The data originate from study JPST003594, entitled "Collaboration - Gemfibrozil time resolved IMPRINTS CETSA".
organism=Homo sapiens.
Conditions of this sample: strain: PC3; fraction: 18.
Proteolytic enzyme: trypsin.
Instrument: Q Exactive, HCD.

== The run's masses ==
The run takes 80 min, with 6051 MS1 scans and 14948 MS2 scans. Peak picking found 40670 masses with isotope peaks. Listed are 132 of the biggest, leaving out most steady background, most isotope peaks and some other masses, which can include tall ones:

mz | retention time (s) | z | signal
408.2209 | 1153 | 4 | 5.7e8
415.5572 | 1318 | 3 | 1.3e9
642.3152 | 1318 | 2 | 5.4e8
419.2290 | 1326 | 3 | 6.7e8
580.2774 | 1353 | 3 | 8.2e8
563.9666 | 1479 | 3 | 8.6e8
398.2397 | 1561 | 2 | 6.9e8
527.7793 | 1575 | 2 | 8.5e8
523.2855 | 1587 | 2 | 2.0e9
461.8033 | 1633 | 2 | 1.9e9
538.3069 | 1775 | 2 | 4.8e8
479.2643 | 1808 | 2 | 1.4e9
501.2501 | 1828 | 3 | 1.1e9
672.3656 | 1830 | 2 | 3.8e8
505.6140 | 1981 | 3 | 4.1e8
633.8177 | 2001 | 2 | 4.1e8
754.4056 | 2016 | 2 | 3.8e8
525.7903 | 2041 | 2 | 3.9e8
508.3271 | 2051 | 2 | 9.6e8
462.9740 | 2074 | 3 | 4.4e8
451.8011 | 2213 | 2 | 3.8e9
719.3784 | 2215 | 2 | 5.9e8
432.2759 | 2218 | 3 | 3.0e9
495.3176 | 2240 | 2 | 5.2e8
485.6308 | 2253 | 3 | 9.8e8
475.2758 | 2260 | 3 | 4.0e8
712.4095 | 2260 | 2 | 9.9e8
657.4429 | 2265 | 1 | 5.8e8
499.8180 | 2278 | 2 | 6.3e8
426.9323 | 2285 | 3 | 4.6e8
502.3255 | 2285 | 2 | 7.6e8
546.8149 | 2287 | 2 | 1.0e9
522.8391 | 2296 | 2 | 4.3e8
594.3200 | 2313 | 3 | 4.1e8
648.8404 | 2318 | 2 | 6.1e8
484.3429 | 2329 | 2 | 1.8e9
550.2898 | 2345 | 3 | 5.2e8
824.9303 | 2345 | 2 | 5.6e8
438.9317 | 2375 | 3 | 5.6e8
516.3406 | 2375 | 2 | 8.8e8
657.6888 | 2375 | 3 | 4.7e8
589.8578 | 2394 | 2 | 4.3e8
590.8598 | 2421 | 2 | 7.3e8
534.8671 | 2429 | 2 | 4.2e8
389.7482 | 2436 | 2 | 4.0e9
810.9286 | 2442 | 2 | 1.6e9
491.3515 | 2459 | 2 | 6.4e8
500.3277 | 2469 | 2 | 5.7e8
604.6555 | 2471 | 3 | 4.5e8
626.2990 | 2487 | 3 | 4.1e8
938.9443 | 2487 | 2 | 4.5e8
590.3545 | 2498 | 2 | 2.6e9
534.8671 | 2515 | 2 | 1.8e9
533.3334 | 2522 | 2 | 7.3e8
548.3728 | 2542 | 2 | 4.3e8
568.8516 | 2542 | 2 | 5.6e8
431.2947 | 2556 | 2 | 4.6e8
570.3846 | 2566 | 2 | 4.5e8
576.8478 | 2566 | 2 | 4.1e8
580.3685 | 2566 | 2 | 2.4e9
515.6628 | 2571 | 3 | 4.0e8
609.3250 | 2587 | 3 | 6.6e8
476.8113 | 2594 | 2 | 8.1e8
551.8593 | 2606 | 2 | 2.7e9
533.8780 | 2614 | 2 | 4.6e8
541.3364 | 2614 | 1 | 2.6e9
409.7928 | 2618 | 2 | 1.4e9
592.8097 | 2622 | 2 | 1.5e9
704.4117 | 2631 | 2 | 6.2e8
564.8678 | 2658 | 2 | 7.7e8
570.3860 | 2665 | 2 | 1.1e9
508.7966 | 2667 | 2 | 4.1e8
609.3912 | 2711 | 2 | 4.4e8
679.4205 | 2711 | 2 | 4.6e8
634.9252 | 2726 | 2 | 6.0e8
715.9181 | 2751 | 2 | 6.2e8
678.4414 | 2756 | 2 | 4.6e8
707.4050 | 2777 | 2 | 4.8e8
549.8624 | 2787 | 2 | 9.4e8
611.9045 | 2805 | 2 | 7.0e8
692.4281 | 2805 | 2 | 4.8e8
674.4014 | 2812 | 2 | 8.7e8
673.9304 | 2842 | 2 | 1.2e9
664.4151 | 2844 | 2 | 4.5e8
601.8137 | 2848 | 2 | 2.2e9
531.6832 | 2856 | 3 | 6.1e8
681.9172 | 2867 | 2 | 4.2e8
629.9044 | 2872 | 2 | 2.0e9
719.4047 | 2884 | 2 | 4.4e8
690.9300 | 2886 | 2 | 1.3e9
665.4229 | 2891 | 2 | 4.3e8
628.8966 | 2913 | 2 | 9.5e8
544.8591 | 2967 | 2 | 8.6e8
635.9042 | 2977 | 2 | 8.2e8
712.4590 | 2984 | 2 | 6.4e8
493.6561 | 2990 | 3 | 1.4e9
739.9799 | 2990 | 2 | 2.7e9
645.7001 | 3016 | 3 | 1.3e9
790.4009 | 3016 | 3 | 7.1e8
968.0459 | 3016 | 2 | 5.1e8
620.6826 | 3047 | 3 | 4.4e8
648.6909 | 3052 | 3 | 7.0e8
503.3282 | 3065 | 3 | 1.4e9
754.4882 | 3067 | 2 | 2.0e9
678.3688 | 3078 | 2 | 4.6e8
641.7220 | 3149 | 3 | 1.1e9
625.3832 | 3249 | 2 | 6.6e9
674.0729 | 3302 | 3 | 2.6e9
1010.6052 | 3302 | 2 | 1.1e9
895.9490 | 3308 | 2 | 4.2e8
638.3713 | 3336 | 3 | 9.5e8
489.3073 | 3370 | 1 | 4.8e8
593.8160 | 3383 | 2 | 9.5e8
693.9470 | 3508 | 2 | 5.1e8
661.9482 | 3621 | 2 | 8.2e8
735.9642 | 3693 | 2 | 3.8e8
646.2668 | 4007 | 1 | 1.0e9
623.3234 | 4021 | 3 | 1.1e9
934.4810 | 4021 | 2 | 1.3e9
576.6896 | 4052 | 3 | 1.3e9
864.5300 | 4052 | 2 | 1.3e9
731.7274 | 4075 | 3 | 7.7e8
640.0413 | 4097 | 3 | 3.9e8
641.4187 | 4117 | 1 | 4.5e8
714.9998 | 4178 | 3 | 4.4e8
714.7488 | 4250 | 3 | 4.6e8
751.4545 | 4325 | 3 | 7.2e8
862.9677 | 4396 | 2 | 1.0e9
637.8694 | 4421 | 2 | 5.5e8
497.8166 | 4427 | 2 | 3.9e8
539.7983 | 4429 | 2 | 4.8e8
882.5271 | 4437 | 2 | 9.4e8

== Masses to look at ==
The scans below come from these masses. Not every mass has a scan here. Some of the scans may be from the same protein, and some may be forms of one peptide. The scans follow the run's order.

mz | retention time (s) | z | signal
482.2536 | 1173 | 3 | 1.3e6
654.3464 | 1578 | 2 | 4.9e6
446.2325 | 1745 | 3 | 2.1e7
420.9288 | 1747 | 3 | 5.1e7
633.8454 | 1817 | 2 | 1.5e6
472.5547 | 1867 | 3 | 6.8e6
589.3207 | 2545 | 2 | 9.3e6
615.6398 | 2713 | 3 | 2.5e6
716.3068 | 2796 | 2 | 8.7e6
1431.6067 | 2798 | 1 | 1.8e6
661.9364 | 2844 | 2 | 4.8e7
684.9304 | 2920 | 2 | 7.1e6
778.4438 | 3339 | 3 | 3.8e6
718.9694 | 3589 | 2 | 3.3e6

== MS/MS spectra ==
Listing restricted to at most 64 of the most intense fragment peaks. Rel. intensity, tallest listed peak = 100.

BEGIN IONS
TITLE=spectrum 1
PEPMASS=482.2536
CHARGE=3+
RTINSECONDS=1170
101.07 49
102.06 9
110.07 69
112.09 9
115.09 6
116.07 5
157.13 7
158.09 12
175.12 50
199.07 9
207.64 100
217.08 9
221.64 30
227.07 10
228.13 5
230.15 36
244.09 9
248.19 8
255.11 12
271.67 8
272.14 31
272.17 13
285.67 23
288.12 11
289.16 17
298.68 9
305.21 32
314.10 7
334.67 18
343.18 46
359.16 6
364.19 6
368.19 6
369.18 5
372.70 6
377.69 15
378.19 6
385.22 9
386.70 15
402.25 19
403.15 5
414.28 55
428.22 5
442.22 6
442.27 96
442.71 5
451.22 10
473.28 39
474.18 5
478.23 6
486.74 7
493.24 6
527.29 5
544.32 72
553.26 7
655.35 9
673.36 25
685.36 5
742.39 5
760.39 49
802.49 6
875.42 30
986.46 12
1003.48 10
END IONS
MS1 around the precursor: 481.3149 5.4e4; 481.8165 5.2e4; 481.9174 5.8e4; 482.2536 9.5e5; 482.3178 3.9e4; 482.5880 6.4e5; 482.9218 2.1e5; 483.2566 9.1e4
ID: [TMTpro]-HQDSEAAINR
ID confidence: secure, 99%
From: Ferritin heavy chain (FTH1, P02794)
Interpreted peaks:
m/z 101.07: immonium Q
m/z 102.06: immonium E
m/z 110.07: immonium H
m/z 112.09: immonium R-NH3
m/z 158.09: y1-NH3
m/z 175.12: y1
m/z 199.07: internal SE-H2O
m/z 217.08: internal SE
m/z 221.64: b1 2+
m/z 228.13: internal IN
m/z 244.09: internal QD
m/z 272.14: y2-NH3
m/z 285.67: b2 2+
m/z 288.12: internal SEA
m/z 289.16: y2
m/z 305.21: tag ion
m/z 334.67: b3-NH3 2+
m/z 343.18: b3 2+
m/z 359.16: internal SEAA
m/z 377.69: b4-H2O 2+
m/z 378.19: b4-NH3 2+
m/z 385.22: y3-NH3
m/z 386.70: b4 2+
m/z 402.25: y3
m/z 403.15: internal DSEA
m/z 414.28: a1
m/z 442.22: b5-H2O 2+
m/z 442.27: b1
m/z 442.71: b5-NH3 2+
m/z 451.22: b5 2+
m/z 473.28: y4
m/z 478.23: b6-NH3 2+
m/z 486.74: b6 2+
m/z 493.24: y9-H2O 2+
m/z 527.29: y5-NH3
m/z 544.32: y5
m/z 655.35: y6-H2O
m/z 673.36: y6
m/z 685.36: b3
m/z 742.39: y7-H2O
m/z 760.39: y7
m/z 875.42: y8
m/z 986.46: y9-NH3
m/z 1003.48: y9

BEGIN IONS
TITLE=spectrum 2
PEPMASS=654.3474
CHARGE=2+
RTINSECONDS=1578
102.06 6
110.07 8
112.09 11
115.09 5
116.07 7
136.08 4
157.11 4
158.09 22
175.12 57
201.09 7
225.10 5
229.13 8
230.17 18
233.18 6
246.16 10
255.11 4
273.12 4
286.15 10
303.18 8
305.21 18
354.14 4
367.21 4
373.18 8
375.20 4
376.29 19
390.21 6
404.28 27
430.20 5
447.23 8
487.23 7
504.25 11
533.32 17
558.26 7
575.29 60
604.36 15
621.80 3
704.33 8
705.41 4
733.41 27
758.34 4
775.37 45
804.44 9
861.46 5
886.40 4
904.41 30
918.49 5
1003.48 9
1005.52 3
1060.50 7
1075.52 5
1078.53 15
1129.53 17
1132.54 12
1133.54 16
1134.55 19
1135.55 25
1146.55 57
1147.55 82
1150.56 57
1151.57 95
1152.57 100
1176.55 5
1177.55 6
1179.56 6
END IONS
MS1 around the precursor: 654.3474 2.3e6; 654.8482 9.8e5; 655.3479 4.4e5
ID: [TMTpro]-VEAEAGGSGAR
ID confidence: secure, 99%
From: TSC22 domain family protein 4 (TSC22D4, Q9Y3Q8)
Interpreted peaks:
m/z 102.06: immonium E
m/z 112.09: immonium R-NH3
m/z 157.11: y1-H2O
m/z 158.09: y1-NH3
m/z 175.12: y1
m/z 201.09: internal EA
m/z 229.13: y2-NH3
m/z 246.16: y2
m/z 273.12: internal AGGS
m/z 286.15: y3-NH3
m/z 303.18: y3
m/z 305.21: tag ion
m/z 373.18: y4-NH3
m/z 376.29: a1
m/z 390.21: y4
m/z 404.28: b1
m/z 430.20: y5-NH3
m/z 447.23: y5
m/z 487.23: y6-NH3
m/z 504.25: y6
m/z 533.32: b2
m/z 558.26: y7-NH3
m/z 575.29: y7
m/z 604.36: b3
m/z 704.33: y8
m/z 705.41: a4
m/z 733.41: b4
m/z 758.34: y9-NH3
m/z 775.37: y9
m/z 804.44: b5
m/z 861.46: b6
m/z 886.40: y10-H2O
m/z 904.41: y10
m/z 918.49: b7
m/z 1005.52: b8

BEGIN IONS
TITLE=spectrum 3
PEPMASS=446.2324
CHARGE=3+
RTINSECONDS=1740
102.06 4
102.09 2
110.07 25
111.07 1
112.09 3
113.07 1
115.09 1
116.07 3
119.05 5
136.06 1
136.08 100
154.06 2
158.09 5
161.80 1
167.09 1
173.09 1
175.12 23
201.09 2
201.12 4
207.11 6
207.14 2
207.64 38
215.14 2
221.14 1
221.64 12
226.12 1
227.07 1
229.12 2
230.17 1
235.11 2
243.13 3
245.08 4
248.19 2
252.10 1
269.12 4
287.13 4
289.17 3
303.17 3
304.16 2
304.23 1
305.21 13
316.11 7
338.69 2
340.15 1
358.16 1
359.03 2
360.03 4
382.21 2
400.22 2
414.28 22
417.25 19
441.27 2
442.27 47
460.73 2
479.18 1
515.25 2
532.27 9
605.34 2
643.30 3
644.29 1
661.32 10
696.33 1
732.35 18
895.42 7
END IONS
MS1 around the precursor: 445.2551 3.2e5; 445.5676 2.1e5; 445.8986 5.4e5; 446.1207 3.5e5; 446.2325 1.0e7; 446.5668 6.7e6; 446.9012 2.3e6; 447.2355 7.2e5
ID: [TMTpro]-HYAEDLER
ID confidence: secure, 99%
From: Hypoxanthine-guanine phosphoribosyltransferase (HPRT1, P00492)
Interpreted peaks:
m/z 102.06: immonium E
m/z 110.07: immonium H
m/z 112.09: immonium R-NH3
m/z 136.08: immonium Y
m/z 158.09: y1-NH3
m/z 173.09: internal AE-CO
m/z 175.12: y1
m/z 201.09: internal AE
m/z 201.12: internal DL-CO
m/z 207.11: internal YA-CO
m/z 215.14: internal LE-CO
m/z 221.64: b1 2+
m/z 227.07: internal ED-H2O
m/z 229.12: internal DL
m/z 235.11: internal YA
m/z 243.13: internal LE
m/z 245.08: internal ED
m/z 287.13: y2-NH3
m/z 303.17: b2 2+
m/z 304.16: y2
m/z 305.21: tag ion
m/z 316.11: internal AED
m/z 338.69: b3 2+
m/z 340.15: internal EDL-H2O
m/z 358.16: internal EDL
m/z 400.22: y3-NH3
m/z 414.28: a1
m/z 417.25: y3
m/z 442.27: b1
m/z 460.73: b5 2+
m/z 479.18: internal YAED
m/z 515.25: y4-NH3
m/z 532.27: y4
m/z 605.34: b2
m/z 643.30: y5-H2O
m/z 644.29: y5-NH3
m/z 661.32: y5
m/z 732.35: y6
m/z 895.42: y7

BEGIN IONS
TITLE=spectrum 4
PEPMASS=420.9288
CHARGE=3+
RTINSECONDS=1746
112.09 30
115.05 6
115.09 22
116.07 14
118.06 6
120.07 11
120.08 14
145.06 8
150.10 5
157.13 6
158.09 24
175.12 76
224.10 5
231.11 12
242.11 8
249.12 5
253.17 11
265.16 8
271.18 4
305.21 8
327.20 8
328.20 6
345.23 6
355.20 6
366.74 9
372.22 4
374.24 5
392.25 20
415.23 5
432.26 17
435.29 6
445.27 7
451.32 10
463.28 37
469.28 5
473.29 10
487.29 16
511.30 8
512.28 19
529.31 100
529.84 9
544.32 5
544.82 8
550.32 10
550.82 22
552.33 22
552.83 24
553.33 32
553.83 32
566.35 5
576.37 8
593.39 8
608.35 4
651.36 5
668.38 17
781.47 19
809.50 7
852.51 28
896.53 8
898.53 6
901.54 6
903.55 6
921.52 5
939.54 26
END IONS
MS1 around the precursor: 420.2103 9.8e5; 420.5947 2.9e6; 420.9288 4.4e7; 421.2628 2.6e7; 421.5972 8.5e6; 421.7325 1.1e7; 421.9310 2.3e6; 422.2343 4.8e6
ID: [TMTpro]-SALRPSGLR
ID confidence: secure, 99%
From: Serine hydroxymethyltransferase, cytosolic (SHMT1, P34896)
Interpreted peaks:
m/z 112.09: immonium R-NH3
m/z 145.06: internal SG
m/z 158.09: y1-NH3
m/z 175.12: y1
m/z 224.10: internal PSG-H2O
m/z 242.11: internal PSG
m/z 265.16: y5 2+
m/z 271.18: y2-NH3
m/z 305.21: tag ion
m/z 328.20: y3-NH3
m/z 345.23: y3
m/z 355.20: internal PSGL
m/z 366.74: b4 2+
m/z 392.25: b1
m/z 415.23: y4-NH3
m/z 432.26: y4
m/z 435.29: a2
m/z 445.27: b2-H2O
m/z 463.28: b2
m/z 487.29: b7 2+
m/z 511.30: y5-H2O
m/z 512.28: y5-NH3
m/z 529.31: y5
m/z 576.37: b3
m/z 668.38: y6-NH3
m/z 781.47: y7-NH3
m/z 852.51: y8-NH3

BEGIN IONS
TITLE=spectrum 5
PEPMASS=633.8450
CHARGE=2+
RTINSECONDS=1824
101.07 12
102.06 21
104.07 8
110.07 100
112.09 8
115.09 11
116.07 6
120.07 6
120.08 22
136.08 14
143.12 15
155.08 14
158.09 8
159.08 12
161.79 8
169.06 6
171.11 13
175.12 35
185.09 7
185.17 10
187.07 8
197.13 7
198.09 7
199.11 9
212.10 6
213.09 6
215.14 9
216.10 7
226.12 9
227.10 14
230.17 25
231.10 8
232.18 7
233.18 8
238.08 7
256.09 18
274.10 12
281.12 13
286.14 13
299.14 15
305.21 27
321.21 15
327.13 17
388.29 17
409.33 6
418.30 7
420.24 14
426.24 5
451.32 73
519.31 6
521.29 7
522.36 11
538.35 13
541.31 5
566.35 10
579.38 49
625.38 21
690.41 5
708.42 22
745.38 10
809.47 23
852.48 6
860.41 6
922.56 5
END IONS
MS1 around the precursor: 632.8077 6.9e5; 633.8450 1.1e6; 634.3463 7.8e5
ID: EGSALTEGAK[TMTpro]
ID confidence: secure, 99%
From: Band 4.1-like protein 3 (EPB41L3, Q9Y2J2)
Interpreted peaks:
m/z 102.06: a1
m/z 159.08: a2
m/z 169.06: b2-H2O
m/z 187.07: b2
m/z 198.09: internal GSA-H2O
m/z 216.10: internal GSA
m/z 256.09: b3-H2O
m/z 274.10: b3
m/z 305.21: tag ion
m/z 327.13: b4-H2O
m/z 451.32: y1
m/z 522.36: y2
m/z 579.38: y3
m/z 690.41: y4-H2O
m/z 708.42: y4
m/z 809.47: y5
m/z 922.56: y6

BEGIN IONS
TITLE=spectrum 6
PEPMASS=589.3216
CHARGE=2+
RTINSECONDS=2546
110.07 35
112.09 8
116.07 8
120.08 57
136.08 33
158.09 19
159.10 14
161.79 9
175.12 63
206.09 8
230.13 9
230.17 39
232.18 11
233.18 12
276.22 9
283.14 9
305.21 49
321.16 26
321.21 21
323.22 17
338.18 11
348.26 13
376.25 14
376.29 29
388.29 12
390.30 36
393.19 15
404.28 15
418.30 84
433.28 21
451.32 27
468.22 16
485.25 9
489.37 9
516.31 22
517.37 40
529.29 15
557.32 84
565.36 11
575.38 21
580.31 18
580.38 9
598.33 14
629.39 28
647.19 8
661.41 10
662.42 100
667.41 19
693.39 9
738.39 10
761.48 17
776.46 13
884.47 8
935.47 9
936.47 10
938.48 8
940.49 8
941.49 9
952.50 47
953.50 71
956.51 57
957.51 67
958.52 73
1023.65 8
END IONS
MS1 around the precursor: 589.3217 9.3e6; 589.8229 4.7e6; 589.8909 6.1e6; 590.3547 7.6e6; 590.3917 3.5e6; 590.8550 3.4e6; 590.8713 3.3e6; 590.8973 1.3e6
ID: [TMTpro]-AGM[Oxidation]IFYR
ID confidence: secure, 99%
From: Serine hydroxymethyltransferase, cytosolic (SHMT1, P34896)
Interpreted peaks:
m/z 112.09: immonium R-NH3
m/z 120.08: immonium F
m/z 136.08: immonium Y
m/z 158.09: y1-NH3
m/z 175.12: y1
m/z 305.21: tag ion
m/z 321.16: y2-NH3
m/z 338.18: y2
m/z 348.26: a1
m/z 376.25: b1
m/z 393.19: y6-NH3 2+
m/z 433.28: b2
m/z 468.22: y3-NH3
m/z 485.25: y3
m/z 516.31: b3-CH4SO
m/z 557.32: p-CH4SO 2+
m/z 580.31: b3
m/z 598.33: y4
m/z 629.39: b4-CH4SO
m/z 693.39: b4
m/z 738.39: y6-CH4SO
m/z 776.46: b5-CH4SO

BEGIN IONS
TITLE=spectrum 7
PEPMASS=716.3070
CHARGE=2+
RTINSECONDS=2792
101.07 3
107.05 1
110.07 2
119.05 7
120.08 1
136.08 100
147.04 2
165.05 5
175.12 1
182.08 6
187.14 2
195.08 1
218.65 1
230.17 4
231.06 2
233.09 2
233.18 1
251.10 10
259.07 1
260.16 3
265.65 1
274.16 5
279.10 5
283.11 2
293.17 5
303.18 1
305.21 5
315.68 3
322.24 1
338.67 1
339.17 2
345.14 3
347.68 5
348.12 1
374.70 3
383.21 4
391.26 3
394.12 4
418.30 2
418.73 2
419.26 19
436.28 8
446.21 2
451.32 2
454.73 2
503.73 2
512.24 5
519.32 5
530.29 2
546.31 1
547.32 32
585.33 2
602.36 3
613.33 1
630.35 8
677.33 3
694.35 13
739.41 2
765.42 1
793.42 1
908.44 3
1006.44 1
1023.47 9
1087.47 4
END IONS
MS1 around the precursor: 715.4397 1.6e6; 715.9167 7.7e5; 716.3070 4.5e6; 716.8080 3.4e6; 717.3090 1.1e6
ID: [TMTpro]-NQM[Oxidation]YDDYY
ID confidence: secure, 98%
From: Heterogeneous nuclear ribonucleoprotein Q (SYNCRIP, O60506)
Interpreted peaks:
m/z 101.07: immonium Q
m/z 136.08: immonium Y
m/z 182.08: y1
m/z 231.06: internal DD
m/z 251.10: internal YD-CO
m/z 279.10: internal YD
m/z 305.21: tag ion
m/z 345.14: y2
m/z 391.26: a1
m/z 394.12: internal YDD
m/z 419.26: b1
m/z 519.32: a2
m/z 530.29: b2-NH3
m/z 547.32: b2
m/z 630.35: b3-CH4SO
m/z 677.33: b3-NH3
m/z 694.35: b3
m/z 793.42: b4-CH4SO
m/z 908.44: b5-CH4SO
m/z 1023.47: b6-CH4SO
m/z 1087.47: b6

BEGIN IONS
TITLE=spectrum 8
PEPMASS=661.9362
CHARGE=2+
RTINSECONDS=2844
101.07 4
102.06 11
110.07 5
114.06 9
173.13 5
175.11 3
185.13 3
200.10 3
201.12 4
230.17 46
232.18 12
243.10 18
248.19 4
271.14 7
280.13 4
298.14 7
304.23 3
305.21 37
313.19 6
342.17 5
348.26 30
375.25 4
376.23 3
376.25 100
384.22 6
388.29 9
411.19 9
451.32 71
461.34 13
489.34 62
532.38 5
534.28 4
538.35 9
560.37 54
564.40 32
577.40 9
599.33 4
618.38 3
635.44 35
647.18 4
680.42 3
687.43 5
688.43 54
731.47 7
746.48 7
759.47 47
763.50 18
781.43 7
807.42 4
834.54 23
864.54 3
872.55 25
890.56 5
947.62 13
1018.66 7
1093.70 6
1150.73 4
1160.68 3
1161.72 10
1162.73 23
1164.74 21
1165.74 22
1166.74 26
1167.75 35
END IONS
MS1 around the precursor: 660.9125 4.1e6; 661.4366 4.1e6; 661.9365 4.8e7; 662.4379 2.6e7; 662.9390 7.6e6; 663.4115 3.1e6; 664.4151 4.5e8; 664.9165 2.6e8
ID: [TMTpro]-ALAQALK[TMTpro]
ID confidence: uncertain, 50%
Alternatives: [TMTpro]-ALAQAIK[TMTpro], uncertain, 50%
From: Band 4.1-like protein 3 (EPB41L3, Q9Y2J2) (or a close relative)
Interpreted peaks, taking the likeliest candidate:
m/z 101.07: immonium Q
m/z 185.13: internal LA
m/z 200.10: internal AQ
m/z 271.14: internal AQA
m/z 305.21: tag ion
m/z 313.19: internal LAQ
m/z 348.26: a1
m/z 376.25: b1
m/z 384.22: internal LAQA
m/z 451.32: y1
m/z 461.34: a2
m/z 489.34: b2
m/z 532.38: a3
m/z 560.37: b3
m/z 564.40: y2
m/z 635.44: y3
m/z 688.43: b4
m/z 731.47: a5
m/z 759.47: b5
m/z 763.50: y4
m/z 834.54: y5
m/z 872.55: b6
m/z 947.62: y6

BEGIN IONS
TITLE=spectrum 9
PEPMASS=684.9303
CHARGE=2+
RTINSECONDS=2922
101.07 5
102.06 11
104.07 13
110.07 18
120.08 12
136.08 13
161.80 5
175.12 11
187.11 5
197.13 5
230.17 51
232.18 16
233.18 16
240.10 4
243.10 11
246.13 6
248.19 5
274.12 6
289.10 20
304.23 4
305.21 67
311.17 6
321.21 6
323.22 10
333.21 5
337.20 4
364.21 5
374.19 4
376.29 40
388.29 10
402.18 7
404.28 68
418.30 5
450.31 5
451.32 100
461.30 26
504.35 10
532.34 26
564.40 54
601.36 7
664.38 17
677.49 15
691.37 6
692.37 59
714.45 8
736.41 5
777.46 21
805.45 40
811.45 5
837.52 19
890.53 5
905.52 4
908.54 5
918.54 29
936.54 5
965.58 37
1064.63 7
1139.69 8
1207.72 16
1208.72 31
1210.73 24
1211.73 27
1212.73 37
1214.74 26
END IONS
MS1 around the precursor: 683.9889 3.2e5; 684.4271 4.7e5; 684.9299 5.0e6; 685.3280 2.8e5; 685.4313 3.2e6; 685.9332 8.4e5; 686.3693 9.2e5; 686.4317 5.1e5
ID: [TMTpro]-VGAC[Carbamidomethyl]ILK[TMTpro]
ID confidence: secure, 99%
From: Prostamide/prostaglandin F synthase (PRXL2B, Q8TBF2)
Interpreted peaks:
m/z 246.13: internal C[Carbamidomethyl]I-CO
m/z 274.12: internal C[Carbamidomethyl]I
m/z 289.10: internal GAC[Carbamidomethyl]
m/z 305.21: tag ion
m/z 376.29: a1
m/z 402.18: internal GAC[Carbamidomethyl]I
m/z 404.28: b1
m/z 451.32: y1
m/z 461.30: b2
m/z 504.35: a3
m/z 532.34: b3
m/z 564.40: y2
m/z 664.38: a4
m/z 677.49: y3
m/z 692.37: b4
m/z 777.46: a5
m/z 805.45: b5
m/z 837.52: y4
m/z 918.54: b6
m/z 965.58: y6

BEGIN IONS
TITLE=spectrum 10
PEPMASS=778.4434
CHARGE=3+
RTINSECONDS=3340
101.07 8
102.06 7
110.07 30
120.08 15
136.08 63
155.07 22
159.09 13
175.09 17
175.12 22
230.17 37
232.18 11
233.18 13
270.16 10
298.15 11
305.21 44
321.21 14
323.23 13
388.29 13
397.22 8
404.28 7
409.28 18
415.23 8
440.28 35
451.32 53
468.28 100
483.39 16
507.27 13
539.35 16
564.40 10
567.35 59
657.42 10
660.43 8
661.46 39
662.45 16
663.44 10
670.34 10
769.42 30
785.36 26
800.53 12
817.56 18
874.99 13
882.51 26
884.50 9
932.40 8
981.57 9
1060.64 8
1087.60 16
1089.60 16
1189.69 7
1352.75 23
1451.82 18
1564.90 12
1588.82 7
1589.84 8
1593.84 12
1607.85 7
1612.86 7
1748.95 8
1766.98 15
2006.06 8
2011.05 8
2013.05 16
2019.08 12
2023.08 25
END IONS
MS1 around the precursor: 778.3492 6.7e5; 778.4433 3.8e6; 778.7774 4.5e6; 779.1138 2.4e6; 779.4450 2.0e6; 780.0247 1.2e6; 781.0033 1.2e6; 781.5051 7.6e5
ID: [TMTpro]-YVW[Oxidation]LVYEQDRPLK[TMTpro]
ID confidence: probable, 90%
From: Phosphatidylethanolamine-binding protein 1 (PEBP1, P30086)
Interpreted peaks:
m/z 101.07: immonium Q
m/z 102.06: immonium E
m/z 136.08: immonium Y
m/z 159.09: immonium W
m/z 305.21: tag ion
m/z 409.28: y4 2+
m/z 415.23: internal VW[Oxidation]L
m/z 440.28: a1
m/z 451.32: y1
m/z 468.28: b1
m/z 539.35: a2
m/z 564.40: y2
m/z 567.35: b2
m/z 661.46: y3
m/z 769.42: b3
m/z 800.53: y4-NH3
m/z 817.56: y4
m/z 874.99: y11-H2O 2+
m/z 882.51: b4
m/z 981.57: b5
m/z 1060.64: y6
m/z 1189.69: y7
m/z 1352.75: y8
m/z 1451.82: y9
m/z 1564.90: y10
m/z 1748.95: y11-H2O
m/z 1766.98: y11

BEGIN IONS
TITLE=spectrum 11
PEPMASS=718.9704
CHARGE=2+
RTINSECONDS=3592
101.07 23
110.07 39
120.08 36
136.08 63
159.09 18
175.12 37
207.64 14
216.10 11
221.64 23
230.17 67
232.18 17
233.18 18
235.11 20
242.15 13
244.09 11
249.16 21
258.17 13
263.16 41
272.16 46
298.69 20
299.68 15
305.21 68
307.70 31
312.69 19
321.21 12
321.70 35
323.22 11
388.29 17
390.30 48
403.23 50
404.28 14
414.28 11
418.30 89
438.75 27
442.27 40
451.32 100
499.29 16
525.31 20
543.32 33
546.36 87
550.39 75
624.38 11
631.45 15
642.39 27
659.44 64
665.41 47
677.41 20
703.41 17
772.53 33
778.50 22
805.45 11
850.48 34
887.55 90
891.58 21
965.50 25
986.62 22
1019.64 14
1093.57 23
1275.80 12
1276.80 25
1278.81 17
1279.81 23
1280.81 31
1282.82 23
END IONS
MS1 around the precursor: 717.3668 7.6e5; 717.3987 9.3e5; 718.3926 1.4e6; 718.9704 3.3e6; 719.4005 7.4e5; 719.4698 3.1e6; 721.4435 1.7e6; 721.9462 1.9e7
ID: [TMTpro]-LQLLDVK[TMTpro]
ID confidence: secure, 99%
From: Protein VAC14 homolog (VAC14, Q08AM6)
Interpreted peaks:
m/z 101.07: immonium Q
m/z 305.21: tag ion
m/z 390.30: a1
m/z 418.30: b1
m/z 451.32: y1
m/z 546.36: b2
m/z 550.39: y2
m/z 631.45: a3
m/z 659.44: b3
m/z 665.41: y3
m/z 772.53: b4
m/z 778.50: y4
m/z 887.55: b5
m/z 891.58: y5
m/z 986.62: b6
m/z 1019.64: y6

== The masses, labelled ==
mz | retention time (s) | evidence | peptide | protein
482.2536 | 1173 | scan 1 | [TMTpro]-HQDSEAAINR | FTH1
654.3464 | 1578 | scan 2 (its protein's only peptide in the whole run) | [TMTpro]-VEAEAGGSGAR | TSC22D4 (rests on one peptide)
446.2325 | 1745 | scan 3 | [TMTpro]-HYAEDLER | HPRT1
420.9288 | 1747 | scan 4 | [TMTpro]-SALRPSGLR | SHMT1
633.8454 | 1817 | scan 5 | EGSALTEGAK[TMTpro] | EPB41L3
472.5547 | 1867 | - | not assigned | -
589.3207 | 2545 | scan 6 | [TMTpro]-AGM[Oxidation]IFYR | SHMT1
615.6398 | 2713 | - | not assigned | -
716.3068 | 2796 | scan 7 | [TMTpro]-NQM[Oxidation]YDDYY | SYNCRIP
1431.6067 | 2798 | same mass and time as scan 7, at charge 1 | [TMTpro]-NQM[Oxidation]YDDYY | SYNCRIP
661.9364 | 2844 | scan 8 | [TMTpro]-ALAQALK[TMTpro] (I or L uncertain) | EPB41L3 (or a close relative)
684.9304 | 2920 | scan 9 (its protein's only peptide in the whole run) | [TMTpro]-VGAC[Carbamidomethyl]ILK[TMTpro] | PRXL2B (rests on one peptide)
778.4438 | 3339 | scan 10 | [TMTpro]-YVW[Oxidation]LVYEQDRPLK[TMTpro] | PEBP1
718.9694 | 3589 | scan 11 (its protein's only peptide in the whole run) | [TMTpro]-LQLLDVK[TMTpro] | VAC14 (rests on one peptide)

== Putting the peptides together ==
- Scans 4 and 6: 2 peptides of Serine hydroxymethyltransferase, cytosolic (SHMT1, P34896). These scans cover residues 264-270 and 394-402 of its 483 residues.
- Scans 5 and 8: 2 peptides of Band 4.1-like protein 3 (EPB41L3, Q9Y2J2). These scans cover residues 893-902 and 1052-1058 of its 1087 residues. 1 of the peptides could also come from a close relative.